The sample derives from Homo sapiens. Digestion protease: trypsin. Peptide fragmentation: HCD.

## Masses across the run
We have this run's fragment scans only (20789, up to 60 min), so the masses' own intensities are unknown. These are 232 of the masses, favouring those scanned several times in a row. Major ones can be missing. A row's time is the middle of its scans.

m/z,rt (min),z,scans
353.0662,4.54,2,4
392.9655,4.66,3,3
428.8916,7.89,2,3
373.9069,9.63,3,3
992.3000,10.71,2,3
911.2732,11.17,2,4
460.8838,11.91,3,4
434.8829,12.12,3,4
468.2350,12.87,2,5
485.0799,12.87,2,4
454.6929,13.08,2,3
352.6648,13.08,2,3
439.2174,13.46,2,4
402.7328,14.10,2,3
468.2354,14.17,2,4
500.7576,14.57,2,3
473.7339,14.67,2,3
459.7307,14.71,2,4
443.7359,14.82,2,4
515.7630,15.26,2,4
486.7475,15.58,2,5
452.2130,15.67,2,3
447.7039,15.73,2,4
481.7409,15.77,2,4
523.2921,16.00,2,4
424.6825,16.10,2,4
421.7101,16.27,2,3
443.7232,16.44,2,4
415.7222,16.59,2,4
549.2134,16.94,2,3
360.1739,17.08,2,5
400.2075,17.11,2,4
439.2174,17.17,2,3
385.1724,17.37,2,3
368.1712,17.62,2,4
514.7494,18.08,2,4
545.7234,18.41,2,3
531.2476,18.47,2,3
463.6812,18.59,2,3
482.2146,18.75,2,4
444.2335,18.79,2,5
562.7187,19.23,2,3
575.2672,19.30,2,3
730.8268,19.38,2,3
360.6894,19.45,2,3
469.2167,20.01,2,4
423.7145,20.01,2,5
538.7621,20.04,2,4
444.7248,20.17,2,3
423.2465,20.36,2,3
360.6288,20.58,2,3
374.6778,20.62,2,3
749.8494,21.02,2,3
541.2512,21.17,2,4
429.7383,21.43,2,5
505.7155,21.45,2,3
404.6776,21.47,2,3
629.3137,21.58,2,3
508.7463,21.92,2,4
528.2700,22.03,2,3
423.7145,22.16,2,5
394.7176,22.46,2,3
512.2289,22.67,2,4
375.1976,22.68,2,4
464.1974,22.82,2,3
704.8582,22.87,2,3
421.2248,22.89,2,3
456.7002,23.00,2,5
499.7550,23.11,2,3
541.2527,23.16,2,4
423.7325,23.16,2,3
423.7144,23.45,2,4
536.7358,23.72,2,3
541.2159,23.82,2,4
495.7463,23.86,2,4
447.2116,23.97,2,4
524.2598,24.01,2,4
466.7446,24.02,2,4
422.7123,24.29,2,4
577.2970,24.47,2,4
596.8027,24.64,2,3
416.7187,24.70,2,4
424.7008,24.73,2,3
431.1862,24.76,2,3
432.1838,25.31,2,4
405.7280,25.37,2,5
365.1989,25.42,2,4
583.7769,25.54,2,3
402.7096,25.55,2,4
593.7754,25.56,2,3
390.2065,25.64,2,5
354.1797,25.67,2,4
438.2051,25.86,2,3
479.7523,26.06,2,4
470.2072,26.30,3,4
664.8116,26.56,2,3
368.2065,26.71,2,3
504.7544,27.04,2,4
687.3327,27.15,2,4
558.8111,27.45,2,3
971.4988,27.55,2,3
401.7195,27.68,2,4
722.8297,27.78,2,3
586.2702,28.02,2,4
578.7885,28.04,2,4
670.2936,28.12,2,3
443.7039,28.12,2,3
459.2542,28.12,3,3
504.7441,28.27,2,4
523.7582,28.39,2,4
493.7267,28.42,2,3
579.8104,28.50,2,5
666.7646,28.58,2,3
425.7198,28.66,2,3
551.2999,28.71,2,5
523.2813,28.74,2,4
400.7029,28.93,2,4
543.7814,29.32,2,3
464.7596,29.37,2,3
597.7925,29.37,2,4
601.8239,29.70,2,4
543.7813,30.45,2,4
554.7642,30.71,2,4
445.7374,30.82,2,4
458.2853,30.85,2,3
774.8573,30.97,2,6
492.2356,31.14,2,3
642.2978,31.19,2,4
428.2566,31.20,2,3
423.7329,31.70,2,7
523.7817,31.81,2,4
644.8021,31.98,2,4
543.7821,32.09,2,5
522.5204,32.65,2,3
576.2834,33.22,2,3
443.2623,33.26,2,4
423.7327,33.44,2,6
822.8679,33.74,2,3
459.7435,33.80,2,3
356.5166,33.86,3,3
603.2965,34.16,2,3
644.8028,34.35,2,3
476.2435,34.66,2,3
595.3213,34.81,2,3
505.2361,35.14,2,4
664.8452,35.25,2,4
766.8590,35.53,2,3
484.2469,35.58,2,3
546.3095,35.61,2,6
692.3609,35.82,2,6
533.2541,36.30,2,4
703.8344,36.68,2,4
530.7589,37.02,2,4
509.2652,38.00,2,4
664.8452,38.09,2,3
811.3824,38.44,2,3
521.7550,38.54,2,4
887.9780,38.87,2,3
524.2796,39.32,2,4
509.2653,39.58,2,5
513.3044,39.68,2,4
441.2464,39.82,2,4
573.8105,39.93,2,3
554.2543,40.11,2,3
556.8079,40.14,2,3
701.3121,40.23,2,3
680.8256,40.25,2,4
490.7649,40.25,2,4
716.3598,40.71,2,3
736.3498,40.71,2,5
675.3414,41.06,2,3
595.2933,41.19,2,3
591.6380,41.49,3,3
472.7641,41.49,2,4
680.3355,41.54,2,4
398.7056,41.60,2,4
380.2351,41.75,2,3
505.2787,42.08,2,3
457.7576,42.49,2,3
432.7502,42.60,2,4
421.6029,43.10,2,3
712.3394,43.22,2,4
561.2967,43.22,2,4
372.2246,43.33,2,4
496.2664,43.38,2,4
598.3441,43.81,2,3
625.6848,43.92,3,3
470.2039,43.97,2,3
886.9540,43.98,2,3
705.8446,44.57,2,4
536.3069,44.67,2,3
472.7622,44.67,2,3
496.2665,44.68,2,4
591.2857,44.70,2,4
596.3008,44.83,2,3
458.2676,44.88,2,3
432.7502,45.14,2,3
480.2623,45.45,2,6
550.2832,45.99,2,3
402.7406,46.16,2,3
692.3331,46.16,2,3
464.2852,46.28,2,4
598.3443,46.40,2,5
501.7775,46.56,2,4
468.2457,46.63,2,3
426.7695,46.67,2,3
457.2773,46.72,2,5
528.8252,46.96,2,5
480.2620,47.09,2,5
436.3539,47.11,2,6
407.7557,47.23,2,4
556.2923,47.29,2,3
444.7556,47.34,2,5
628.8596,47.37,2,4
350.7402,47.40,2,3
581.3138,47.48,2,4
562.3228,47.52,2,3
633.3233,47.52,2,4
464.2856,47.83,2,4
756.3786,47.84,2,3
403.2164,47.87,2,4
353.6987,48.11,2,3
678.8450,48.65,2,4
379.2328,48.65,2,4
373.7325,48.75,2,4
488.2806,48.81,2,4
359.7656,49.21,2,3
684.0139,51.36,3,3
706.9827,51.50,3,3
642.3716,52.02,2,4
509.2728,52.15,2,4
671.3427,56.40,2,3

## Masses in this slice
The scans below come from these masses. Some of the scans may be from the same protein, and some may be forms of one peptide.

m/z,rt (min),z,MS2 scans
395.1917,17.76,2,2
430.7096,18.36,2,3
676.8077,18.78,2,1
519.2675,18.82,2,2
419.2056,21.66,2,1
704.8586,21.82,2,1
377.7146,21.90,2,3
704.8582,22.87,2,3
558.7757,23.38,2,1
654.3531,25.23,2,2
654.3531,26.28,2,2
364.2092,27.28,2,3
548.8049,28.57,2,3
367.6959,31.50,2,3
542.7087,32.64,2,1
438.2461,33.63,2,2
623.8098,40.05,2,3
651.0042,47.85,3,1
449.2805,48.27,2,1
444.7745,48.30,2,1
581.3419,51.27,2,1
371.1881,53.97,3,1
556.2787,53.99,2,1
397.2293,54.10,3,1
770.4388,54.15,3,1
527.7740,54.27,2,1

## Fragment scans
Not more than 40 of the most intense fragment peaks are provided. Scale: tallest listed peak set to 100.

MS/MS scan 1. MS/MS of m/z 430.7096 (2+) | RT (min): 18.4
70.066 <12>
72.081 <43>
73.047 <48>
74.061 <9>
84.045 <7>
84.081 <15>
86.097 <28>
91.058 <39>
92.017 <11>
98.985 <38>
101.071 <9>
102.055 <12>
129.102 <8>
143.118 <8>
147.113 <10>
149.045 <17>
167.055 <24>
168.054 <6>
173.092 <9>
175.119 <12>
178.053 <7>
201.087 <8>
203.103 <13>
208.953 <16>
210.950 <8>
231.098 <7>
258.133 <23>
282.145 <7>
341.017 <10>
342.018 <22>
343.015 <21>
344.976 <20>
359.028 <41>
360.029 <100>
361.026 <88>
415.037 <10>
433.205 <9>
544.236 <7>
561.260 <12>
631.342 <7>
Match: EAVQEER (good, 90%)
Protein: Retinoic acid receptor RXR-beta (RXRB, P28702) (or a close relative)
Marked peaks:
70.066 <12> = none
72.081 <43> = imm(V)
73.047 <48> = none
74.061 <9> = none
84.045 <7> = imm(E-H2O)
84.081 <15> = none
86.097 <28> = none
91.058 <39> = none
92.017 <11> = none
98.985 <38> = none
101.071 <9> = imm(Q)
102.055 <12> = a1+
129.102 <8> = none
143.118 <8> = none
147.113 <10> = none
149.045 <17> = none
167.055 <24> = none
168.054 <6> = none
173.092 <9> = a2+
175.119 <12> = y1+
178.053 <7> = none
201.087 <8> = b2+
203.103 <13> = none
208.953 <16> = none
210.950 <8> = none
231.098 <7> = none
258.133 <23> = none
282.145 <7> = b3-H2O+
341.017 <10> = none
342.018 <22> = none
343.015 <21> = none
344.976 <20> = none
359.028 <41> = none
360.029 <100> = none
361.026 <88> = none
415.037 <10> = none
433.205 <9> = y3+
544.236 <7> = y4-NH3+
561.260 <12> = y4+
631.342 <7> = none

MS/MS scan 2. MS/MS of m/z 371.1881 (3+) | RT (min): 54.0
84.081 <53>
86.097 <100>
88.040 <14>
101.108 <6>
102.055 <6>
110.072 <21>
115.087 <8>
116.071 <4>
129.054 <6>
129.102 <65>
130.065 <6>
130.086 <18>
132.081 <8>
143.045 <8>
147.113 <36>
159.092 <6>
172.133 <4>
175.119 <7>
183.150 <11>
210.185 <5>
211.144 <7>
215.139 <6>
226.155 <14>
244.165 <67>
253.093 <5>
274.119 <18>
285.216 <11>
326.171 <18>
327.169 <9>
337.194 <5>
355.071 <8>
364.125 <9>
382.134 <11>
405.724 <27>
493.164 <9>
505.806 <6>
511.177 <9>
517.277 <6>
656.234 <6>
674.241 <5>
Match: DWHRPC[Carbamidomethyl]LK (firm, 99%)
Protein: Cysteine-rich protein 1 (CRIP1, P50238)
Marked peaks:
84.081 <53> = imm(K-NH3)
86.097 <100> = imm(L/I)
88.040 <14> = a1+
101.108 <6> = imm(K)
102.055 <6> = none
110.072 <21> = imm(H)
115.087 <8> = none
116.071 <4> = none
129.054 <6> = none
129.102 <65> = y1-H2O+
130.065 <6> = none
130.086 <18> = y1-NH3+
132.081 <8> = none
143.045 <8> = none
147.113 <36> = y1+
159.092 <6> = imm(W)
172.133 <4> = none
175.119 <7> = none
183.150 <11> = none
210.185 <5> = none
211.144 <7> = none
215.139 <6> = none
226.155 <14> = none
244.165 <67> = none
253.093 <5> = none
274.119 <18> = a2+
285.216 <11> = none
326.171 <18> = none
327.169 <9> = none
337.194 <5> = y5++
355.071 <8> = none
364.125 <9> = none
382.134 <11> = none
405.724 <27> = y6++
493.164 <9> = none
505.806 <6> = none
511.177 <9> = none
517.277 <6> = y4+
656.234 <6> = none
674.241 <5> = none

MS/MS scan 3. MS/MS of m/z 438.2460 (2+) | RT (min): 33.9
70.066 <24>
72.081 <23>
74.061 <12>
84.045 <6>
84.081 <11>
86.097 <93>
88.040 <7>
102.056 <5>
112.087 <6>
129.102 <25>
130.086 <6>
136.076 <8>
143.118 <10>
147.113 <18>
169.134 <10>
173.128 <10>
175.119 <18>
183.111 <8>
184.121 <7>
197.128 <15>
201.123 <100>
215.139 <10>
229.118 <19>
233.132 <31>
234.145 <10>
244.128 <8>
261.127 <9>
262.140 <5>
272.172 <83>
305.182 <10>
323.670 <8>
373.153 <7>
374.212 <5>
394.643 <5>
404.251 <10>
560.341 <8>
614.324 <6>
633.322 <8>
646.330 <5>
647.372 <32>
Match: SIDLK[Carbamidomethyl]DK (speculative, 20%); alternatively SLDLK[Carbamidomethyl]DK (speculative, 20%); alternatively SLDIDGKK (speculative, 10%); alternatively SID[Carbamidomethyl]LKDK (speculative, 10%)
Protein: 60 kDa heat shock protein, mitochondrial (HSPD1, P10809) (or a close relative), if the peptide is right
Marked peaks (best match):
70.066 <24> = none
72.081 <23> = none
74.061 <12> = none
84.045 <6> = none
84.081 <11> = imm(K-NH3)
86.097 <93> = imm(L/I)
88.040 <7> = imm(D)
102.056 <5> = none
112.087 <6> = none
129.102 <25> = y1-H2O+
130.086 <6> = y1-NH3+
136.076 <8> = none
143.118 <10> = none
147.113 <18> = y1+
169.134 <10> = none
173.128 <10> = a2+
175.119 <18> = none
183.111 <8> = b2-H2O+
184.121 <7> = none
197.128 <15> = none
201.123 <100> = b2+
215.139 <10> = none
229.118 <19> = none
233.132 <31> = none
234.145 <10> = none
244.128 <8> = y2-H2O+
261.127 <9> = none
262.140 <5> = y2+
272.172 <83> = none
305.182 <10> = none
323.670 <8> = none
373.153 <7> = none
374.212 <5> = none
394.643 <5> = none
404.251 <10> = none
560.341 <8> = y4+
614.324 <6> = none
633.322 <8> = none
646.330 <5> = none
647.372 <32> = none

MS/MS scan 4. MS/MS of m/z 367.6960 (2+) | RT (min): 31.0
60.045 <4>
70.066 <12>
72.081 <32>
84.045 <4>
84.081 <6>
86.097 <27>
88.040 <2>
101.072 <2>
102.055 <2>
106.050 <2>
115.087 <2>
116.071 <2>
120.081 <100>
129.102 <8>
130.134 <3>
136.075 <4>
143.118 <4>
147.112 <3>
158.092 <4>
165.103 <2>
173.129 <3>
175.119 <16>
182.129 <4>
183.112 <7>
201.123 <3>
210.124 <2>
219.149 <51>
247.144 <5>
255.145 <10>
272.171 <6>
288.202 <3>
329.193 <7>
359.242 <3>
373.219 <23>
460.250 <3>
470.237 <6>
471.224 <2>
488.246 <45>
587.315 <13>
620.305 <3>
Match: unknown

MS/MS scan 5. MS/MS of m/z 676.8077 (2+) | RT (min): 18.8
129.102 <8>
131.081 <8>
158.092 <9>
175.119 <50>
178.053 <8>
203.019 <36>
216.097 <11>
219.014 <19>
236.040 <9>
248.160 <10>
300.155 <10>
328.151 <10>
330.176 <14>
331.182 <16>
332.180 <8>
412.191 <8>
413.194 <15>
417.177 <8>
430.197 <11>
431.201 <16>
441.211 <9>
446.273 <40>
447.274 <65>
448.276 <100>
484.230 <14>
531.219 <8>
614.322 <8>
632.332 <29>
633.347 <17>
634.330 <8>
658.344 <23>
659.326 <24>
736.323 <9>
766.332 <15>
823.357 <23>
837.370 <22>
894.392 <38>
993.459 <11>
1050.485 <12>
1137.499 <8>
Match: no confident match

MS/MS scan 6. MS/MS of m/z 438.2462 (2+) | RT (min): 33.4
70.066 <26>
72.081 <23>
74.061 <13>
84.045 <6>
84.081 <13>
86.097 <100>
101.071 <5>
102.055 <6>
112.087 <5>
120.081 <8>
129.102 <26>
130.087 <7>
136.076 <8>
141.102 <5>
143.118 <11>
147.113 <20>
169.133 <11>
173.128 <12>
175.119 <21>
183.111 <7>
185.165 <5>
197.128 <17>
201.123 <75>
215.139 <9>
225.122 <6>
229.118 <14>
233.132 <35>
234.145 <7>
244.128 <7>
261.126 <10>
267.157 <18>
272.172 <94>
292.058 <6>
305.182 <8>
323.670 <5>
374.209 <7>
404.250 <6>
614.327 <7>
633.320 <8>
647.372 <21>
Match: unassigned

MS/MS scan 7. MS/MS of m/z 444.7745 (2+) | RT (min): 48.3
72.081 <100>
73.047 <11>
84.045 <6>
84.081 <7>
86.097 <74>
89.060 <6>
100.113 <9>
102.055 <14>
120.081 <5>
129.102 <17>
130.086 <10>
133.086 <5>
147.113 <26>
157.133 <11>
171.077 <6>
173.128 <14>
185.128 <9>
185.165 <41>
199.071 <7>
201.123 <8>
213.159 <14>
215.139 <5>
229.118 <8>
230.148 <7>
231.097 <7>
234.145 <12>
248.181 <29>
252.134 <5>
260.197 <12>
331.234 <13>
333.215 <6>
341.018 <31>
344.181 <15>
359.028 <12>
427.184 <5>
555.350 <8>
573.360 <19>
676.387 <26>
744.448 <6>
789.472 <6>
Match: VLTELVSK (firm, 99%)
Protein: Retinoic acid receptor RXR-beta (RXRB, P28702) (or a close relative)
Marked peaks:
72.081 <100> = imm(V)
73.047 <11> = none
84.045 <6> = imm(E-H2O)
84.081 <7> = imm(K-NH3)
86.097 <74> = imm(L/I)
89.060 <6> = none
100.113 <9> = none
102.055 <14> = imm(E)
120.081 <5> = none
129.102 <17> = y1-H2O+
130.086 <10> = y1-NH3+
133.086 <5> = none
147.113 <26> = y1+
157.133 <11> = none
171.077 <6> = none
173.128 <14> = none
185.128 <9> = none
185.165 <41> = a2+
199.071 <7> = none
201.123 <8> = none
213.159 <14> = b2+
215.139 <5> = y4-NH3++
229.118 <8> = none
230.148 <7> = none
231.097 <7> = TE internal
234.145 <12> = y2+
248.181 <29> = none
252.134 <5> = none
260.197 <12> = none
331.234 <13> = none
333.215 <6> = y3+
341.018 <31> = none
344.181 <15> = LTE internal
359.028 <12> = none
427.184 <5> = none
555.350 <8> = none
573.360 <19> = none
676.387 <26> = y6+
744.448 <6> = none
789.472 <6> = y7+

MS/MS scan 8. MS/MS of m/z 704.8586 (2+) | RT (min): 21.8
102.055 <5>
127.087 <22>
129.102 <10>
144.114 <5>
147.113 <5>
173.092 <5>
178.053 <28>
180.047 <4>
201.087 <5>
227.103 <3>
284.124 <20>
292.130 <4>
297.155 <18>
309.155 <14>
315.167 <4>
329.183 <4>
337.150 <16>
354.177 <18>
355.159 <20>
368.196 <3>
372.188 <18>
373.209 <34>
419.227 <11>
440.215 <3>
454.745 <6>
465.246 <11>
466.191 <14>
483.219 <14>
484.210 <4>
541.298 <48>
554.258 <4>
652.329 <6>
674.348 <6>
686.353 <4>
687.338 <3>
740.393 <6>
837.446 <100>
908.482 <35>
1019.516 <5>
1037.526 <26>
Match: EAK[Carbamyl]EAPAQPAPEK (good, 90%)
Protein: Splicing factor 3A subunit 2 (SF3A2, Q15428)
Marked peaks:
102.055 <5> = a1+
127.087 <22> = none
129.102 <10> = y1-H2O+
144.114 <5> = none
147.113 <5> = y1+
173.092 <5> = a2+
178.053 <28> = none
180.047 <4> = none
201.087 <5> = b2+
227.103 <3> = PE internal
284.124 <20> = none
292.130 <4> = none
297.155 <18> = PAQ internal
309.155 <14> = none
315.167 <4> = none
329.183 <4> = none
337.150 <16> = none
354.177 <18> = b3-H2O+
355.159 <20> = b3-NH3+
368.196 <3> = APAQ internal
372.188 <18> = b3+
373.209 <34> = y3+
419.227 <11> = y8++
440.215 <3> = none
454.745 <6> = y9++
465.246 <11> = PAQPA internal
466.191 <14> = none
483.219 <14> = b4-H2O+
484.210 <4> = none
541.298 <48> = y5+
554.258 <4> = b5-H2O+
652.329 <6> = y6-NH3+
674.348 <6> = none
686.353 <4> = none
687.338 <3> = none
740.393 <6> = y7+
837.446 <100> = y8+
908.482 <35> = y9+
1019.516 <5> = y10-H2O+
1037.526 <26> = y10+

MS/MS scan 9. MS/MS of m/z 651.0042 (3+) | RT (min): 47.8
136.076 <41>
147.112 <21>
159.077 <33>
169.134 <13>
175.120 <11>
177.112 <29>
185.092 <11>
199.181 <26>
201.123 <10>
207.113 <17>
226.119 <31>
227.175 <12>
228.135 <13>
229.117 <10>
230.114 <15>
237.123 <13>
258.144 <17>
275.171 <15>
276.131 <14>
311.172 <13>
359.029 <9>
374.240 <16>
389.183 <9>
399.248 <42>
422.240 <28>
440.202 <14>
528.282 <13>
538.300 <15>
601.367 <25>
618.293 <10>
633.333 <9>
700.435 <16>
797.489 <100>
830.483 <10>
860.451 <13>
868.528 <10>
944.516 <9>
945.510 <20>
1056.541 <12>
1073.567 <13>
Match: TGAPQYGSYGTAPVNLNIK (firm, 99%)
Protein: Pre-mRNA 3'-end-processing factor FIP1 (FIP1L1, Q6UN15)
Marked peaks:
136.076 <41> = imm(Y)
147.112 <21> = y1+
159.077 <33> = b2+
169.134 <13> = none
175.120 <11> = none
177.112 <29> = none
185.092 <11> = none
199.181 <26> = none
201.123 <10> = none
207.113 <17> = none
226.119 <31> = PQ internal
227.175 <12> = none
228.135 <13> = NL internal
229.117 <10> = none
230.114 <15> = b3+
237.123 <13> = none
258.144 <17> = none
275.171 <15> = none
276.131 <14> = none
311.172 <13> = PVN internal
359.029 <9> = none
374.240 <16> = y3+
389.183 <9> = PQY internal
399.248 <42> = y7++
422.240 <28> = none
440.202 <14> = none
528.282 <13> = none
538.300 <15> = PVNLN internal
601.367 <25> = y5+
618.293 <10> = b6+
633.333 <9> = none
700.435 <16> = y6+
797.489 <100> = y7+
830.483 <10> = none
860.451 <13> = none
868.528 <10> = y8+
944.516 <9> = none
945.510 <20> = none
1056.541 <12> = none
1073.567 <13> = none

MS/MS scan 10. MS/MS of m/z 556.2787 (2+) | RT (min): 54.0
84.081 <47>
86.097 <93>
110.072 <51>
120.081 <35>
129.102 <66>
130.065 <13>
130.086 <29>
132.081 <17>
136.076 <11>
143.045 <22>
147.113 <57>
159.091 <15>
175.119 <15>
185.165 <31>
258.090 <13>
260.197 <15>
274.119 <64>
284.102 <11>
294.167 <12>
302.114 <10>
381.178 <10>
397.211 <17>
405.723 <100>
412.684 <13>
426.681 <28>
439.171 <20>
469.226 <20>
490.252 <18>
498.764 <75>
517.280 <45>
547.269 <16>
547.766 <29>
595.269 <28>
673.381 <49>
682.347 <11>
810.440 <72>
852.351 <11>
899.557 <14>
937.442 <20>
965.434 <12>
The same neutral mass as scan 2, at another charge and at about the same time. Shared peaks include that scan's y1+, y4+ and y6++.
Match: DWHRPC[Carbamidomethyl]LK (firm, 99%)
Protein: Cysteine-rich protein 1 (CRIP1, P50238)
Marked peaks:
84.081 <47> = imm(K-NH3)
86.097 <93> = imm(L/I)
110.072 <51> = imm(H)
120.081 <35> = none
129.102 <66> = y1-H2O+
130.065 <13> = none
130.086 <29> = y1-NH3+
132.081 <17> = none
136.076 <11> = none
143.045 <22> = none
147.113 <57> = y1+
159.091 <15> = imm(W)
175.119 <15> = none
185.165 <31> = none
258.090 <13> = PC[Carbamidomethyl] internal
260.197 <15> = y2+
274.119 <64> = a2+
284.102 <11> = b2-H2O+
294.167 <12> = HR internal
302.114 <10> = b2+
381.178 <10> = none
397.211 <17> = y6-NH3++
405.723 <100> = y6++
412.684 <13> = none
426.681 <28> = b6++
439.171 <20> = b3+
469.226 <20> = none
490.252 <18> = y7-NH3++
498.764 <75> = y7++
517.280 <45> = y4+
547.269 <16> = prec-H2O++
547.766 <29> = prec-NH3++
595.269 <28> = b4+
673.381 <49> = y5+
682.347 <11> = none
810.440 <72> = y6+
852.351 <11> = b6+
899.557 <14> = none
937.442 <20> = a7+
965.434 <12> = b7+

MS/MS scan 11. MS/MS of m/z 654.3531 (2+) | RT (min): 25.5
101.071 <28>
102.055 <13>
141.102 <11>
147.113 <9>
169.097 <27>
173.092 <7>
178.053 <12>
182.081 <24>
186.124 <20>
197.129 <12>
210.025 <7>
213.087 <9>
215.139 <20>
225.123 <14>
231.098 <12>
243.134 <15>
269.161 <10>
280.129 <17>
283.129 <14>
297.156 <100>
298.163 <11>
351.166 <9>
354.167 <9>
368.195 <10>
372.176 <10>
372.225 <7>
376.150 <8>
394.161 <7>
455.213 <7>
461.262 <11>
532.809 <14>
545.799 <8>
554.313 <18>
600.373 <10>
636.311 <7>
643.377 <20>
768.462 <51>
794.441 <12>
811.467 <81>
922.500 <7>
Match: EAPAQPAPEK[Carbamyl]VK (speculative, 35%)
Protein: Splicing factor 3A subunit 2 (SF3A2, Q15428), if the peptide is right
Marked peaks:
101.071 <28> = imm(Q)
102.055 <13> = a1+
141.102 <11> = none
147.113 <9> = y1+
169.097 <27> = none
173.092 <7> = a2+
178.053 <12> = none
182.081 <24> = none
186.124 <20> = none
197.129 <12> = none
210.025 <7> = none
213.087 <9> = none
215.139 <20> = none
225.123 <14> = none
231.098 <12> = none
243.134 <15> = none
269.161 <10> = none
280.129 <17> = b3-H2O+
283.129 <14> = none
297.156 <100> = PAQ internal
298.163 <11> = none
351.166 <9> = b4-H2O+
354.167 <9> = none
368.195 <10> = APAQ internal
372.176 <10> = none
372.225 <7> = none
376.150 <8> = none
394.161 <7> = none
455.213 <7> = none
461.262 <11> = y8-H2O++
532.809 <14> = none
545.799 <8> = y10-NH3++
554.313 <18> = y10++
600.373 <10> = none
636.311 <7> = none
643.377 <20> = y5+
768.462 <51> = none
794.441 <12> = y7-NH3+
811.467 <81> = y7+
922.500 <7> = y8-NH3+

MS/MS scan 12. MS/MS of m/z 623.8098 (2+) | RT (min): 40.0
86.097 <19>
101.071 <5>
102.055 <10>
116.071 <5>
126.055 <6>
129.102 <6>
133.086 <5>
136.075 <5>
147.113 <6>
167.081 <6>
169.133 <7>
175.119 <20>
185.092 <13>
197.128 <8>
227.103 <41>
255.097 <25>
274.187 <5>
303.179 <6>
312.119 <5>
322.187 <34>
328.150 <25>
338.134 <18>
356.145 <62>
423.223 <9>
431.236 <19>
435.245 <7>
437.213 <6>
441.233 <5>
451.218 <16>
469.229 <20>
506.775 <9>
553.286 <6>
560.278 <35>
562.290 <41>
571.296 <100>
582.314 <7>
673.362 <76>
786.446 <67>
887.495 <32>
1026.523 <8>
Match: not identified

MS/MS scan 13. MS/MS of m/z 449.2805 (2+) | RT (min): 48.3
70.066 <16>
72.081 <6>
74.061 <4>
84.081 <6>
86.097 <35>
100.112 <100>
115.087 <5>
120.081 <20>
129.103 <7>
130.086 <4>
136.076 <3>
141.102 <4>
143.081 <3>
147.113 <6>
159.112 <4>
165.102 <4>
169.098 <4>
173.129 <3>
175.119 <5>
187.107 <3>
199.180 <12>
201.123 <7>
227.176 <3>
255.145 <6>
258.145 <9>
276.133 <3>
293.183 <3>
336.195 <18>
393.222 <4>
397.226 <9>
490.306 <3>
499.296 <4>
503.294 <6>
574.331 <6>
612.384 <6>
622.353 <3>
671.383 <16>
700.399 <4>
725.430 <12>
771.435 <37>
Match: IIPALQSR (good, 95%)
Protein: Replication factor C subunit 5 (RFC5, P40937)
Marked peaks:
70.066 <16> = imm(P)
72.081 <6> = none
74.061 <4> = none
84.081 <6> = none
86.097 <35> = imm(L/I)
100.112 <100> = none
115.087 <5> = none
120.081 <20> = none
129.103 <7> = none
130.086 <4> = none
136.076 <3> = none
141.102 <4> = none
143.081 <3> = none
147.113 <6> = none
159.112 <4> = none
165.102 <4> = none
169.098 <4> = none
173.129 <3> = none
175.119 <5> = y1+
187.107 <3> = none
199.180 <12> = a2+
201.123 <7> = none
227.176 <3> = b2+
255.145 <6> = none
258.145 <9> = none
276.133 <3> = none
293.183 <3> = none
336.195 <18> = y6++
393.222 <4> = none
397.226 <9> = none
490.306 <3> = none
499.296 <4> = none
503.294 <6> = y4+
574.331 <6> = y5+
612.384 <6> = none
622.353 <3> = none
671.383 <16> = y6+
700.399 <4> = none
725.430 <12> = none
771.435 <37> = none

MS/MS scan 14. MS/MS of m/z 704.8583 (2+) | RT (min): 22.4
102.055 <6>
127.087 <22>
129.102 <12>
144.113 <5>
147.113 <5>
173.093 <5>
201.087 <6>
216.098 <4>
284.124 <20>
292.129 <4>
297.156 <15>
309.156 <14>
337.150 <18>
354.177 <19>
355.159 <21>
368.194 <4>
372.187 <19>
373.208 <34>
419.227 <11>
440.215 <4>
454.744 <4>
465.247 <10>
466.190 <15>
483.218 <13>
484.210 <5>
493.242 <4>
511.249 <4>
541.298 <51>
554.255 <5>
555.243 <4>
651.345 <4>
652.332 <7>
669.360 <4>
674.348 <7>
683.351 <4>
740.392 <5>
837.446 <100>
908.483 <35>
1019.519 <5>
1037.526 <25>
Same precursor as scan 8. Shared peaks include scan 8's y3+, y5+, y7+, y8+, y8++, y9+, y9++ and y10+.
Match: EAK[Carbamyl]EAPAQPAPEK (good, 90%)
Protein: Splicing factor 3A subunit 2 (SF3A2, Q15428)
Marked peaks:
102.055 <6> = a1+
127.087 <22> = none
129.102 <12> = y1-H2O+
144.113 <5> = none
147.113 <5> = y1+
173.093 <5> = a2+
201.087 <6> = b2+
216.098 <4> = none
284.124 <20> = none
292.129 <4> = none
297.156 <15> = PAQ internal
309.156 <14> = none
337.150 <18> = none
354.177 <19> = b3-H2O+
355.159 <21> = b3-NH3+
368.194 <4> = APAQ internal
372.187 <19> = b3+
373.208 <34> = y3+
419.227 <11> = y8++
440.215 <4> = none
454.744 <4> = y9++
465.247 <10> = PAQPA internal
466.190 <15> = none
483.218 <13> = b4-H2O+
484.210 <5> = none
493.242 <4> = none
511.249 <4> = none
541.298 <51> = y5+
554.255 <5> = b5-H2O+
555.243 <4> = b5-NH3+
651.345 <4> = y6-H2O+
652.332 <7> = y6-NH3+
669.360 <4> = y6+
674.348 <7> = none
683.351 <4> = none
740.392 <5> = y7+
837.446 <100> = y8+
908.483 <35> = y9+
1019.519 <5> = y10-H2O+
1037.526 <25> = y10+

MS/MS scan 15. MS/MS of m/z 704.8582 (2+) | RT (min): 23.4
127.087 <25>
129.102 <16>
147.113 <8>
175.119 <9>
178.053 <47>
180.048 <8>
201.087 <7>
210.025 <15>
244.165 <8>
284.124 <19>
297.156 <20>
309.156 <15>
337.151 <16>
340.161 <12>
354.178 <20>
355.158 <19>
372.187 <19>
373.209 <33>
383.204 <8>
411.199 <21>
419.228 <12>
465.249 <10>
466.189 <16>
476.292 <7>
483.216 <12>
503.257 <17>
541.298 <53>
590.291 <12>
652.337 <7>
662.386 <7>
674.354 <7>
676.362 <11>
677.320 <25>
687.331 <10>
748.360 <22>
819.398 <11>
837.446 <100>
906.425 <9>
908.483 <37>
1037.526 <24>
The same precursor as scan 14. Shared peaks include scan 14's b3+, y1+, y3+, y5+, y8+, y8++, y9+ and y10+.
Match: EAK[Carbamyl]EAPAQPAPEK (good, 90%)
Protein: Splicing factor 3A subunit 2 (SF3A2, Q15428)
Marked peaks:
127.087 <25> = none
129.102 <16> = y1-H2O+
147.113 <8> = y1+
175.119 <9> = none
178.053 <47> = none
180.048 <8> = none
201.087 <7> = b2+
210.025 <15> = none
244.165 <8> = none
284.124 <19> = none
297.156 <20> = PAQ internal
309.156 <15> = none
337.151 <16> = none
340.161 <12> = none
354.178 <20> = b3-H2O+
355.158 <19> = b3-NH3+
372.187 <19> = b3+
373.209 <33> = y3+
383.204 <8> = none
411.199 <21> = none
419.228 <12> = y8++
465.249 <10> = PAQPA internal
466.189 <16> = none
476.292 <7> = none
483.216 <12> = b4-H2O+
503.257 <17> = none
541.298 <53> = y5+
590.291 <12> = none
652.337 <7> = none
662.386 <7> = none
674.354 <7> = none
676.362 <11> = none
677.320 <25> = none
687.331 <10> = none
748.360 <22> = none
819.398 <11> = none
837.446 <100> = y8+
906.425 <9> = none
908.483 <37> = y9+
1037.526 <24> = y10+

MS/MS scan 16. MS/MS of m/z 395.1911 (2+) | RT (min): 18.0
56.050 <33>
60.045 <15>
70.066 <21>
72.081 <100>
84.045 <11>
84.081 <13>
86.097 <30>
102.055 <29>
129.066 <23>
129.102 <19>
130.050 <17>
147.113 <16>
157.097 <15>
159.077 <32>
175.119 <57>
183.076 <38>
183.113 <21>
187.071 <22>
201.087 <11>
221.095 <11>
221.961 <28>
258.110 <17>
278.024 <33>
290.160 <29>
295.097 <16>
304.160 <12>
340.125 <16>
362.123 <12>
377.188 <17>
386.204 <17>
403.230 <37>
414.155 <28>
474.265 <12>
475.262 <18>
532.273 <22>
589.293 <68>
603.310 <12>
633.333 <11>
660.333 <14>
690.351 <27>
Match: [Acetyl]-SAGEVER (firm, 99%)
Protein: Pre-mRNA 3'-end-processing factor FIP1 (FIP1L1, Q6UN15)
Marked peaks:
56.050 <33> = none
60.045 <15> = imm(S)
70.066 <21> = none
72.081 <100> = imm(V)
84.045 <11> = imm(E-H2O)
84.081 <13> = none
86.097 <30> = none
102.055 <29> = a1+
129.066 <23> = AG internal
129.102 <19> = none
130.050 <17> = b1+
147.113 <16> = none
157.097 <15> = none
159.077 <32> = GE-CO internal
175.119 <57> = y1+
183.076 <38> = b2-H2O+
183.113 <21> = none
187.071 <22> = GE internal
201.087 <11> = b2+
221.095 <11> = none
221.961 <28> = none
258.110 <17> = b3+
278.024 <33> = none
290.160 <29> = none
295.097 <16> = none
304.160 <12> = y2+
340.125 <16> = none
362.123 <12> = none
377.188 <17> = none
386.204 <17> = y3-NH3+
403.230 <37> = y3+
414.155 <28> = none
474.265 <12> = none
475.262 <18> = none
532.273 <22> = y4+
589.293 <68> = y5+
603.310 <12> = none
633.333 <11> = none
660.333 <14> = y6+
690.351 <27> = none

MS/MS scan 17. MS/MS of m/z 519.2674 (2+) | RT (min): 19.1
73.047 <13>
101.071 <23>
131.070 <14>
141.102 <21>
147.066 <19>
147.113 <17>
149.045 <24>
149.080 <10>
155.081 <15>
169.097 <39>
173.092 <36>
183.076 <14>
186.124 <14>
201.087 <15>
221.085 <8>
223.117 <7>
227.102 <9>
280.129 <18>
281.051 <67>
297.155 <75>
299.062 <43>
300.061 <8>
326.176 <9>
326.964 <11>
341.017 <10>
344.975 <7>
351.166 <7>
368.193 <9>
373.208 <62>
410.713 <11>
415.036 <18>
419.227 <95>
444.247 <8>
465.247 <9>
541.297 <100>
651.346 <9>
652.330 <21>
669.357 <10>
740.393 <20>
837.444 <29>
Compared with scan 15, this peptide measures about 371.18 Da lighter. The peaks in common include scan 15's b2+, y1+, y3+, y5+, y8+ and y8++.
Match: EAPAQPAPEK (firm, 99%)
Protein: Splicing factor 3A subunit 2 (SF3A2, Q15428)
Marked peaks:
73.047 <13> = none
101.071 <23> = imm(Q)
131.070 <14> = none
141.102 <21> = AP-CO internal
147.066 <19> = none
147.113 <17> = y1+
149.045 <24> = none
149.080 <10> = none
155.081 <15> = none
169.097 <39> = AP internal
173.092 <36> = a2+
183.076 <14> = b2-H2O+
186.124 <14> = none
201.087 <15> = b2+
221.085 <8> = none
223.117 <7> = none
227.102 <9> = PE internal
280.129 <18> = b3-H2O+
281.051 <67> = none
297.155 <75> = PAQ internal
299.062 <43> = none
300.061 <8> = none
326.176 <9> = y6-H2O++
326.964 <11> = none
341.017 <10> = none
344.975 <7> = none
351.166 <7> = b4-H2O+
368.193 <9> = APAQ internal
373.208 <62> = y3+
410.713 <11> = y8-NH3++
415.036 <18> = none
419.227 <95> = y8++
444.247 <8> = y4+
465.247 <9> = PAQPA internal
541.297 <100> = y5+
651.346 <9> = y6-H2O+
652.330 <21> = y6-NH3+
669.357 <10> = y6+
740.393 <20> = y7+
837.444 <29> = y8+

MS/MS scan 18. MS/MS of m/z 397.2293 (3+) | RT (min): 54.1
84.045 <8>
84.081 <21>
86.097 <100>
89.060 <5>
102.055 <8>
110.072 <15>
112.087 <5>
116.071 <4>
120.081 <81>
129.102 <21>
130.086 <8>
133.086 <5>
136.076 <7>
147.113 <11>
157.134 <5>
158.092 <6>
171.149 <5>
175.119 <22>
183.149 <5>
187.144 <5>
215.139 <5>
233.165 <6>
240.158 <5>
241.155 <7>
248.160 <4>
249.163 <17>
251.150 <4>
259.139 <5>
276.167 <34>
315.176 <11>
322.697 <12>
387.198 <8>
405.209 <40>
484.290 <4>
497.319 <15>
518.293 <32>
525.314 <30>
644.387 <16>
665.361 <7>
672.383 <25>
Match: GTRPLFLETR (firm, 99%)
Protein: Isoform 2 of Cleavage and polyadenylation specificity factor subunit 6 (CPSF6, Q16630-2)
Marked peaks:
84.045 <8> = imm(E-H2O)
84.081 <21> = none
86.097 <100> = imm(L/I)
89.060 <5> = none
102.055 <8> = imm(E)
110.072 <15> = none
112.087 <5> = imm(R-NH3)
116.071 <4> = none
120.081 <81> = imm(F)
129.102 <21> = none
130.086 <8> = none
133.086 <5> = none
136.076 <7> = none
147.113 <11> = none
157.134 <5> = none
158.092 <6> = b3++
171.149 <5> = none
175.119 <22> = y1+
183.149 <5> = none
187.144 <5> = none
215.139 <5> = none
233.165 <6> = none
240.158 <5> = none
241.155 <7> = none
248.160 <4> = none
249.163 <17> = none
251.150 <4> = none
259.139 <5> = y2-NH3+
276.167 <34> = y2+
315.176 <11> = b3+
322.697 <12> = none
387.198 <8> = y3-H2O+
405.209 <40> = y3+
484.290 <4> = none
497.319 <15> = a5+
518.293 <32> = y4+
525.314 <30> = b5+
644.387 <16> = a6+
665.361 <7> = y5+
672.383 <25> = b6+

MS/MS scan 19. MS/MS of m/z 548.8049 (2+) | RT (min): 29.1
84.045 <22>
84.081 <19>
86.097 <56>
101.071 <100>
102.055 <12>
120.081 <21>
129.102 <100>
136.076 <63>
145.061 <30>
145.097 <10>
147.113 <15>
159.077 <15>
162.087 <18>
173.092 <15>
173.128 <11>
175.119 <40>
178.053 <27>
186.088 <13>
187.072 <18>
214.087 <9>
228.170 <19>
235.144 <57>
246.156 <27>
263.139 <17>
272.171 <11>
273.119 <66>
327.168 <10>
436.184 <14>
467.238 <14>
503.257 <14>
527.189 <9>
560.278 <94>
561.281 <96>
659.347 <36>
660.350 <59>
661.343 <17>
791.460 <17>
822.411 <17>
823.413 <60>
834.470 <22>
Match: VYGTTGTK[Carbamyl]VK (speculative, 35%)
Protein: Pre-mRNA 3'-end-processing factor FIP1 (FIP1L1, Q6UN15), if the peptide is right
Marked peaks:
84.045 <22> = none
84.081 <19> = imm(K-NH3)
86.097 <56> = none
101.071 <100> = none
102.055 <12> = none
120.081 <21> = none
129.102 <100> = y1-H2O+
136.076 <63> = imm(Y)
145.061 <30> = none
145.097 <10> = none
147.113 <15> = y1+
159.077 <15> = none
162.087 <18> = none
173.092 <15> = none
173.128 <11> = none
175.119 <40> = none
178.053 <27> = none
186.088 <13> = none
187.072 <18> = none
214.087 <9> = none
228.170 <19> = y2-H2O+
235.144 <57> = a2+
246.156 <27> = none
263.139 <17> = b2+
272.171 <11> = none
273.119 <66> = none
327.168 <10> = none
436.184 <14> = none
467.238 <14> = b9-NH3++
503.257 <14> = none
527.189 <9> = none
560.278 <94> = none
561.281 <96> = none
659.347 <36> = none
660.350 <59> = none
661.343 <17> = none
791.460 <17> = none
822.411 <17> = none
823.413 <60> = none
834.470 <22> = y8+

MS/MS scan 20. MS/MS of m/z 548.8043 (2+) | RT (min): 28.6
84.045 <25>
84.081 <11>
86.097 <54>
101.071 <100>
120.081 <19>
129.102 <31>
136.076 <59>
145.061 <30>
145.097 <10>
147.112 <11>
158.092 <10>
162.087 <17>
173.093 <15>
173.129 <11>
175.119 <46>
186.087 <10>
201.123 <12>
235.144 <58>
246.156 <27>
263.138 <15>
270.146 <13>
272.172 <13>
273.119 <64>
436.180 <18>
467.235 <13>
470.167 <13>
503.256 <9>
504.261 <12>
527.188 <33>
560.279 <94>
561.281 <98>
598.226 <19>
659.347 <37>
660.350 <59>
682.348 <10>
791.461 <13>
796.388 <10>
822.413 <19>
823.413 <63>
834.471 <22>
Match: no confident match

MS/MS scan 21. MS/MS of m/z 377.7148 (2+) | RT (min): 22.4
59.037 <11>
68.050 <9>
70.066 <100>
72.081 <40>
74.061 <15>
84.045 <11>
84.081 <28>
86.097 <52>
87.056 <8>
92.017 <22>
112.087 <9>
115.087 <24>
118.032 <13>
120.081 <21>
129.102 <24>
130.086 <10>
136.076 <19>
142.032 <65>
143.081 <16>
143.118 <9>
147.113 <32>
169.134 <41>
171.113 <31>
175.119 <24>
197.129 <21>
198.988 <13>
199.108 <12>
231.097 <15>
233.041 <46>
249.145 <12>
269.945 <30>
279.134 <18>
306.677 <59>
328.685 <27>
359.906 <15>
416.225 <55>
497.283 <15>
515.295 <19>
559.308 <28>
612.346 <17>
Match: AAPVSGPR (good, 95%)
Protein: Protein LTV1 homolog (LTV1, Q96GA3)
Marked peaks:
59.037 <11> = none
68.050 <9> = none
70.066 <100> = imm(P)
72.081 <40> = imm(V)
74.061 <15> = none
84.045 <11> = none
84.081 <28> = none
86.097 <52> = none
87.056 <8> = none
92.017 <22> = none
112.087 <9> = imm(R-NH3)
115.087 <24> = a2+
118.032 <13> = none
120.081 <21> = none
129.102 <24> = none
130.086 <10> = none
136.076 <19> = none
142.032 <65> = none
143.081 <16> = b2+
143.118 <9> = none
147.113 <32> = none
169.134 <41> = none
171.113 <31> = none
175.119 <24> = y1+
197.129 <21> = none
198.988 <13> = none
199.108 <12> = none
231.097 <15> = none
233.041 <46> = none
249.145 <12> = y5-H2O++
269.945 <30> = none
279.134 <18> = none
306.677 <59> = y6++
328.685 <27> = none
359.906 <15> = none
416.225 <55> = y4+
497.283 <15> = y5-H2O+
515.295 <19> = y5+
559.308 <28> = none
612.346 <17> = y6+

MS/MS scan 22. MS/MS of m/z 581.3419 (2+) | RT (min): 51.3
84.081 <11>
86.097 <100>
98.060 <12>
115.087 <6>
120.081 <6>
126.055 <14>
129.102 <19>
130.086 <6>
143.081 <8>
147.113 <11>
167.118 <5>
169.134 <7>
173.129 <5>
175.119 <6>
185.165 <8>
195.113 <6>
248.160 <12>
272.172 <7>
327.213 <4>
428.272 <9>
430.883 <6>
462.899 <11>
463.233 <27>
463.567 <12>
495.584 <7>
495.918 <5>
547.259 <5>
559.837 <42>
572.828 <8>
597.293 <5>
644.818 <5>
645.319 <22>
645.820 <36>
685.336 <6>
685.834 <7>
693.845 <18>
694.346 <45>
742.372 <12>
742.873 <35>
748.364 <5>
Match: IGRPGYK[Carbamyl]VTK (speculative, 35%)
Protein: Splicing factor 3A subunit 2 (SF3A2, Q15428), if the peptide is right
Marked peaks:
84.081 <11> = imm(K-NH3)
86.097 <100> = imm(L/I)
98.060 <12> = none
115.087 <6> = none
120.081 <6> = none
126.055 <14> = none
129.102 <19> = y1-H2O+
130.086 <6> = y1-NH3+
143.081 <8> = none
147.113 <11> = y1+
167.118 <5> = none
169.134 <7> = none
173.129 <5> = none
175.119 <6> = none
185.165 <8> = none
195.113 <6> = none
248.160 <12> = y2+
272.172 <7> = none
327.213 <4> = b3+
428.272 <9> = none
430.883 <6> = none
462.899 <11> = none
463.233 <27> = none
463.567 <12> = none
495.584 <7> = none
495.918 <5> = none
547.259 <5> = none
559.837 <42> = none
572.828 <8> = prec-NH3++
597.293 <5> = none
644.818 <5> = none
645.319 <22> = none
645.820 <36> = none
685.336 <6> = none
685.834 <7> = none
693.845 <18> = none
694.346 <45> = none
742.372 <12> = none
742.873 <35> = none
748.364 <5> = none

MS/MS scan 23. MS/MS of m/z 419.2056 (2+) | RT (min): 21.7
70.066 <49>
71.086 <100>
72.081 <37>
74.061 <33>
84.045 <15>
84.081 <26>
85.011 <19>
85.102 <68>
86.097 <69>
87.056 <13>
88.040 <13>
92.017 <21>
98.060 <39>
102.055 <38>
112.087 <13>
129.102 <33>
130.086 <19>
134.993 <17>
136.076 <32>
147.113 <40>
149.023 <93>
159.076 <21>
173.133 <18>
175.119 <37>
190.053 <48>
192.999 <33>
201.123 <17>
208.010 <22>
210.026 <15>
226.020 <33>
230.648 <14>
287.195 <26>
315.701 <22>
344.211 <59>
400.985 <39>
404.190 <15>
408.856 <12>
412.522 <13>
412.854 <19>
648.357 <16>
Match: [Acetyl]-M[Oxidation]ETSALK (good, 90%)
Protein: Replication factor C subunit 5 (RFC5, P40937)
Marked peaks:
70.066 <49> = none
71.086 <100> = none
72.081 <37> = none
74.061 <33> = imm(T)
84.045 <15> = imm(E-H2O)
84.081 <26> = imm(K-NH3)
85.011 <19> = none
85.102 <68> = none
86.097 <69> = imm(L/I)
87.056 <13> = none
88.040 <13> = none
92.017 <21> = none
98.060 <39> = none
102.055 <38> = imm(E)
112.087 <13> = none
129.102 <33> = y1-H2O+
130.086 <19> = y1-NH3+
134.993 <17> = none
136.076 <32> = none
147.113 <40> = y1+
149.023 <93> = none
159.076 <21> = none
173.133 <18> = none
175.119 <37> = none
190.053 <48> = b1+
192.999 <33> = none
201.123 <17> = y4-NH3++
208.010 <22> = none
210.026 <15> = none
226.020 <33> = none
230.648 <14> = none
287.195 <26> = none
315.701 <22> = none
344.211 <59> = none
400.985 <39> = none
404.190 <15> = none
408.856 <12> = none
412.522 <13> = none
412.854 <19> = none
648.357 <16> = y6+

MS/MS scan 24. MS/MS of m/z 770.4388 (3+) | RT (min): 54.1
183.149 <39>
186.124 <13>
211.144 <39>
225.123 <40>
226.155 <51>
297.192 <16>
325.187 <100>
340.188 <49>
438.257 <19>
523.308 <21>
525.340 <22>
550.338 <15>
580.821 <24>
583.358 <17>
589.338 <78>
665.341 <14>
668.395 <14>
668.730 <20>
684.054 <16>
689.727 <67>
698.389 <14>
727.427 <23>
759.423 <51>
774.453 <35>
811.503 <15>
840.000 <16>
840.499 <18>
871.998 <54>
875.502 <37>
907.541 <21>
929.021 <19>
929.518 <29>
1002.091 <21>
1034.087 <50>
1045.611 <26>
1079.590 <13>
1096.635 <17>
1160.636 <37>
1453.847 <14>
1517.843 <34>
Match: SLPLNPK[Carbamyl]PFLNGLTGKPVM[Oxidation]VK (speculative, 20%); alternatively [Carbamyl]-SLPLNPKPFLNGLTGKPVM[Oxidation]VK (speculative, 15%)
Protein: Small nuclear ribonucleoprotein F (SNRPF, P62306), if the peptide is right
Marked peaks (best match):
183.149 <39> = none
186.124 <13> = none
211.144 <39> = none
225.123 <40> = none
226.155 <51> = none
297.192 <16> = none
325.187 <100> = PLN internal
340.188 <49> = none
438.257 <19> = y8++
523.308 <21> = y10++
525.340 <22> = y5-CH4SO+
550.338 <15> = none
580.821 <24> = none
583.358 <17> = none
589.338 <78> = y5+
665.341 <14> = none
668.395 <14> = none
668.730 <20> = none
684.054 <16> = none
689.727 <67> = none
698.389 <14> = none
727.427 <23> = none
759.423 <51> = b14-H2O++
774.453 <35> = y7+
811.503 <15> = y8-CH4SO+
840.000 <16> = none
840.499 <18> = none
871.998 <54> = none
875.502 <37> = y8+
907.541 <21> = none
929.021 <19> = none
929.518 <29> = none
1002.091 <21> = none
1034.087 <50> = none
1045.611 <26> = y10+
1079.590 <13> = none
1096.635 <17> = none
1160.636 <37> = none
1453.847 <14> = none
1517.843 <34> = b14-H2O+

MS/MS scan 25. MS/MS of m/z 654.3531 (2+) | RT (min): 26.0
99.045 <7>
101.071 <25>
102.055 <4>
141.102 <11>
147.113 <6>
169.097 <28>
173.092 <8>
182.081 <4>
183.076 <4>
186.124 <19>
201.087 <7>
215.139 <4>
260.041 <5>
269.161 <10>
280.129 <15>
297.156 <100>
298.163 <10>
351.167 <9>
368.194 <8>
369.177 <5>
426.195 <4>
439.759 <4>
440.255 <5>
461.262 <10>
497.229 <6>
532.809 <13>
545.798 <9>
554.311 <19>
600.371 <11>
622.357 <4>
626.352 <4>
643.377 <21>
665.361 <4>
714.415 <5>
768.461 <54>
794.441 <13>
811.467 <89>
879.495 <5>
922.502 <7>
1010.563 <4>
Compared with scan 17, the neutral mass is about 270.17 Da heavier. The peaks in common include scan 17's b2+ and y1+. Shifted by that mass, divided by the ion's charge: that scan's y3+ to 643.377 (y5+ here), y4+ to 714.415 (y6+ here), y5+ to 811.467 (y7+ here), y7+ to 1010.563 (y9+ here), y8++ to 554.311 (y10++ here).
Match: EAPAQPAPEK[Carbamyl]VK (good, 85%)
Protein: Splicing factor 3A subunit 2 (SF3A2, Q15428)
Marked peaks:
99.045 <7> = none
101.071 <25> = imm(Q)
102.055 <4> = a1+
141.102 <11> = AP-CO internal
147.113 <6> = y1+
169.097 <28> = AP internal
173.092 <8> = a2+
182.081 <4> = none
183.076 <4> = b2-H2O+
186.124 <19> = none
201.087 <7> = b2+
215.139 <4> = none
260.041 <5> = none
269.161 <10> = none
280.129 <15> = b3-H2O+
297.156 <100> = PAQ internal
298.163 <10> = none
351.167 <9> = b4-H2O+
368.194 <8> = APAQ internal
369.177 <5> = b4+
426.195 <4> = none
439.759 <4> = none
440.255 <5> = none
461.262 <10> = y8-H2O++
497.229 <6> = none
532.809 <13> = none
545.798 <9> = y10-NH3++
554.311 <19> = y10++
600.371 <11> = none
622.357 <4> = none
626.352 <4> = y5-NH3+
643.377 <21> = y5+
665.361 <4> = PAPEK[Carbamyl]V internal
714.415 <5> = y6+
768.461 <54> = none
794.441 <13> = y7-NH3+
811.467 <89> = y7+
879.495 <5> = none
922.502 <7> = y8-NH3+
1010.563 <4> = y9+

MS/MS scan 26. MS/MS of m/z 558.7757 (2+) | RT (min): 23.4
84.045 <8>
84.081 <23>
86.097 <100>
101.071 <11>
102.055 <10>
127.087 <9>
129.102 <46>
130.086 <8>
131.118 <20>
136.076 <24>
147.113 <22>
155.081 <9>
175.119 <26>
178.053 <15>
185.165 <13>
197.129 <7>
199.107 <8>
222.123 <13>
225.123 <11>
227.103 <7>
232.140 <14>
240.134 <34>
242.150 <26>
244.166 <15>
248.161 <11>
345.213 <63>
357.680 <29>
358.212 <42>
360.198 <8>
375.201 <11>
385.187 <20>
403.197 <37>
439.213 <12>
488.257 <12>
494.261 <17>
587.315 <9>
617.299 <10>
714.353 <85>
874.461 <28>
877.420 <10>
Match: [Gln->pyro-Glu]-QKYPEQQGR (firm, 99%)
Protein: Retinoic acid receptor RXR-beta (RXRB, P28702)
Marked peaks:
84.045 <8> = a1+
84.081 <23> = imm(K-NH3)
86.097 <100> = none
101.071 <11> = imm(Q)
102.055 <10> = imm(E)
127.087 <9> = none
129.102 <46> = none
130.086 <8> = none
131.118 <20> = none
136.076 <24> = imm(Y)
147.113 <22> = none
155.081 <9> = none
175.119 <26> = y1+
178.053 <15> = none
185.165 <13> = none
197.129 <7> = none
199.107 <8> = PE-CO internal
222.123 <13> = b2-H2O+
225.123 <11> = none
227.103 <7> = PE internal
232.140 <14> = y2+
240.134 <34> = b2+
242.150 <26> = none
244.166 <15> = none
248.161 <11> = none
345.213 <63> = none
357.680 <29> = y6++
358.212 <42> = none
360.198 <8> = y3+
375.201 <11> = a3+
385.187 <20> = b3-H2O+
403.197 <37> = b3+
439.213 <12> = y7++
488.257 <12> = y4+
494.261 <17> = none
587.315 <9> = none
617.299 <10> = y5+
714.353 <85> = y6+
874.461 <28> = none
877.420 <10> = y7+

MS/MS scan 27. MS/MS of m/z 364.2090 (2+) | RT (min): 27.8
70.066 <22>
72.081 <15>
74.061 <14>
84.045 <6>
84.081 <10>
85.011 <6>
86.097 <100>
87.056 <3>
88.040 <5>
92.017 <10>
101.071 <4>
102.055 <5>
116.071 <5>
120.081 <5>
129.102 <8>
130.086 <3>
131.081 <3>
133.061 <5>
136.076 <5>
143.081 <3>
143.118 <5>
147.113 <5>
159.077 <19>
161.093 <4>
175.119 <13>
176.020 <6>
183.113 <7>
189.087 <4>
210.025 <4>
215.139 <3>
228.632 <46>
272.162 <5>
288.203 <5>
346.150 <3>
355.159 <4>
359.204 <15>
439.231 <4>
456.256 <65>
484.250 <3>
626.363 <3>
Match: TGLPPSR (firm, 99%)
Protein: Pre-mRNA 3'-end-processing factor FIP1 (FIP1L1, Q6UN15)
Marked peaks:
70.066 <22> = imm(P)
72.081 <15> = none
74.061 <14> = a1+
84.045 <6> = none
84.081 <10> = none
85.011 <6> = none
86.097 <100> = imm(L/I)
87.056 <3> = none
88.040 <5> = none
92.017 <10> = none
101.071 <4> = none
102.055 <5> = none
116.071 <5> = none
120.081 <5> = none
129.102 <8> = none
130.086 <3> = none
131.081 <3> = a2+
133.061 <5> = none
136.076 <5> = none
143.081 <3> = none
143.118 <5> = none
147.113 <5> = none
159.077 <19> = b2+
161.093 <4> = none
175.119 <13> = y1+
176.020 <6> = none
183.113 <7> = none
189.087 <4> = none
210.025 <4> = none
215.139 <3> = none
228.632 <46> = y4++
272.162 <5> = b3+
288.203 <5> = none
346.150 <3> = none
355.159 <4> = none
359.204 <15> = y3+
439.231 <4> = y4-NH3+
456.256 <65> = y4+
484.250 <3> = none
626.363 <3> = y6+

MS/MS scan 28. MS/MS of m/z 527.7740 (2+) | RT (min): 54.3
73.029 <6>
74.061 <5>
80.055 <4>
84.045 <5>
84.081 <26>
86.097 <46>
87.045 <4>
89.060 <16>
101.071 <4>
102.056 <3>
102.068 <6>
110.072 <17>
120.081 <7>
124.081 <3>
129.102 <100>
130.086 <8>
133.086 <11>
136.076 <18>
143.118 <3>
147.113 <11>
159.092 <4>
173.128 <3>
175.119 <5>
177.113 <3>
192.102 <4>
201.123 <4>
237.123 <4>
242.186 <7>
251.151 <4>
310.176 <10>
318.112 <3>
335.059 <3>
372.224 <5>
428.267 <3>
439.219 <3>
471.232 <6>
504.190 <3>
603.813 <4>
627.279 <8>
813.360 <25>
Match: LKWGMEYK (firm, 99%)
Protein: Small nuclear ribonucleoprotein F (SNRPF, P62306)
Marked peaks:
73.029 <6> = none
74.061 <5> = none
80.055 <4> = none
84.045 <5> = imm(E-H2O)
84.081 <26> = imm(K-NH3)
86.097 <46> = imm(L/I)
87.045 <4> = none
89.060 <16> = none
101.071 <4> = none
102.056 <3> = imm(E)
102.068 <6> = none
110.072 <17> = none
120.081 <7> = none
124.081 <3> = none
129.102 <100> = y1-H2O+
130.086 <8> = y1-NH3+
133.086 <11> = none
136.076 <18> = imm(Y)
143.118 <3> = none
147.113 <11> = y1+
159.092 <4> = imm(W)
173.128 <3> = none
175.119 <5> = none
177.113 <3> = none
192.102 <4> = none
201.123 <4> = none
237.123 <4> = none
242.186 <7> = b2+
251.151 <4> = none
310.176 <10> = y2+
318.112 <3> = GME internal
335.059 <3> = none
372.224 <5> = none
428.267 <3> = b3+
439.219 <3> = y3+
471.232 <6> = y7++
504.190 <3> = WGME internal
603.813 <4> = none
627.279 <8> = y5+
813.360 <25> = y6+

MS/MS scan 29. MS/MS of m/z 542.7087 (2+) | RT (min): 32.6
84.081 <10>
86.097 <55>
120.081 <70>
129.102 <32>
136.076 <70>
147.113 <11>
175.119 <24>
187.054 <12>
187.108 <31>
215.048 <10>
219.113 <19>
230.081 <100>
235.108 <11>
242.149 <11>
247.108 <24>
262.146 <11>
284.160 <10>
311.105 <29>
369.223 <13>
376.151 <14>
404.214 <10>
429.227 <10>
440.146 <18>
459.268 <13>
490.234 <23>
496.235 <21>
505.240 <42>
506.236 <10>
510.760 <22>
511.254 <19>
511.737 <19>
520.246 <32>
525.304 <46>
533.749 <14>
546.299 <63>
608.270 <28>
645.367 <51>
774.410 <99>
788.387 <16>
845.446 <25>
Match: C[Pyro-carbamidomethyl]ADFGM[Oxidation]AADK (tentative, 40%)
Protein: Propionyl-CoA carboxylase beta chain, mitochondrial (PCCB, P05166), if the peptide is right
Marked peaks:
84.081 <10> = imm(K-NH3)
86.097 <55> = none
120.081 <70> = imm(F)
129.102 <32> = y1-H2O+
136.076 <70> = none
147.113 <11> = y1+
175.119 <24> = none
187.054 <12> = a2+
187.108 <31> = none
215.048 <10> = b2+
219.113 <19> = none
230.081 <100> = none
235.108 <11> = none
242.149 <11> = none
247.108 <24> = none
262.146 <11> = none
284.160 <10> = none
311.105 <29> = none
369.223 <13> = none
376.151 <14> = none
404.214 <10> = y4+
429.227 <10> = none
440.146 <18> = none
459.268 <13> = none
490.234 <23> = none
496.235 <21> = none
505.240 <42> = none
506.236 <10> = none
510.760 <22> = none
511.254 <19> = none
511.737 <19> = none
520.246 <32> = none
525.304 <46> = none
533.749 <14> = none
546.299 <63> = none
608.270 <28> = y6+
645.367 <51> = none
774.410 <99> = none
788.387 <16> = none
845.446 <25> = none

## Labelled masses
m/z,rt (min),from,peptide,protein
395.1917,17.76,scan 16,[Acetyl]-SAGEVER,FIP1L1
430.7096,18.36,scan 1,EAVQEER,RXRB (or a close relative)
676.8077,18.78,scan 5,unlabelled,-
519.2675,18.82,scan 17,EAPAQPAPEK,SF3A2
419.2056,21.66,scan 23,[Acetyl]-M[Oxidation]ETSALK,RFC5
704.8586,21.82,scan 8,EAK[Carbamyl]EAPAQPAPEK,SF3A2
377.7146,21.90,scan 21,AAPVSGPR,LTV1
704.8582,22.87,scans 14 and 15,EAK[Carbamyl]EAPAQPAPEK,SF3A2
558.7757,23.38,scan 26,[Gln->pyro-Glu]-QKYPEQQGR,RXRB
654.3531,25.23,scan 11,EAPAQPAPEK[Carbamyl]VK (only a guess),"SF3A2, if the peptide is right"
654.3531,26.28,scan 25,EAPAQPAPEK[Carbamyl]VK,SF3A2
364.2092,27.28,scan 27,TGLPPSR,FIP1L1
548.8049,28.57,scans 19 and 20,VYGTTGTK[Carbamyl]VK (only a guess),"FIP1L1, if the peptide is right"
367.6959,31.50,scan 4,unlabelled,-
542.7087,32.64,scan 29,C[Pyro-carbamidomethyl]ADFGM[Oxidation]AADK (only a guess),"PCCB, if the peptide is right"
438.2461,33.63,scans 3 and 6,SIDLK[Carbamidomethyl]DK (only a guess),"HSPD1 (or a close relative), if the peptide is right"
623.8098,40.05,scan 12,unlabelled,-
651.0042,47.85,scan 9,TGAPQYGSYGTAPVNLNIK,FIP1L1
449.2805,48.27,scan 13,IIPALQSR,RFC5
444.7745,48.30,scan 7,VLTELVSK,RXRB (or a close relative)
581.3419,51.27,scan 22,IGRPGYK[Carbamyl]VTK (only a guess),"SF3A2, if the peptide is right"
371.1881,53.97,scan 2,DWHRPC[Carbamidomethyl]LK,CRIP1
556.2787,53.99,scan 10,DWHRPC[Carbamidomethyl]LK,CRIP1
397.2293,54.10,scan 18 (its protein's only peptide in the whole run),GTRPLFLETR,CPSF6 (rests on one peptide)
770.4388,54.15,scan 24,SLPLNPK[Carbamyl]PFLNGLTGKPVM[Oxidation]VK (only a guess),"SNRPF, if the peptide is right"
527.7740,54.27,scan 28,LKWGMEYK,SNRPF

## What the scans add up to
- Scans 1, 7 and 26: 3 peptides of Retinoic acid receptor RXR-beta (RXRB, P28702). These scans cover residues 273-279, 420-427 and 477-485 of its 533 residues. 2 of the peptides could also come from a close relative.
- Scans 8, 14, 15, 17 and 25: 3 peptides of Splicing factor 3A subunit 2 (SF3A2, Q15428). These scans cover residues 89-103 of its 464 residues. Scans 11 and 22 may belong here too.
- Scans 9, 16 and 27: 3 peptides of Pre-mRNA 3'-end-processing factor FIP1 (FIP1L1, Q6UN15). These scans cover residues 2-8, 105-123 and 266-272 of its 594 residues. Scan 19 may belong here too.
- Scans 13 and 23: 2 peptides of Replication factor C subunit 5 (RFC5, P40937). These scans cover residues 1-7 and 161-168 of its 340 residues.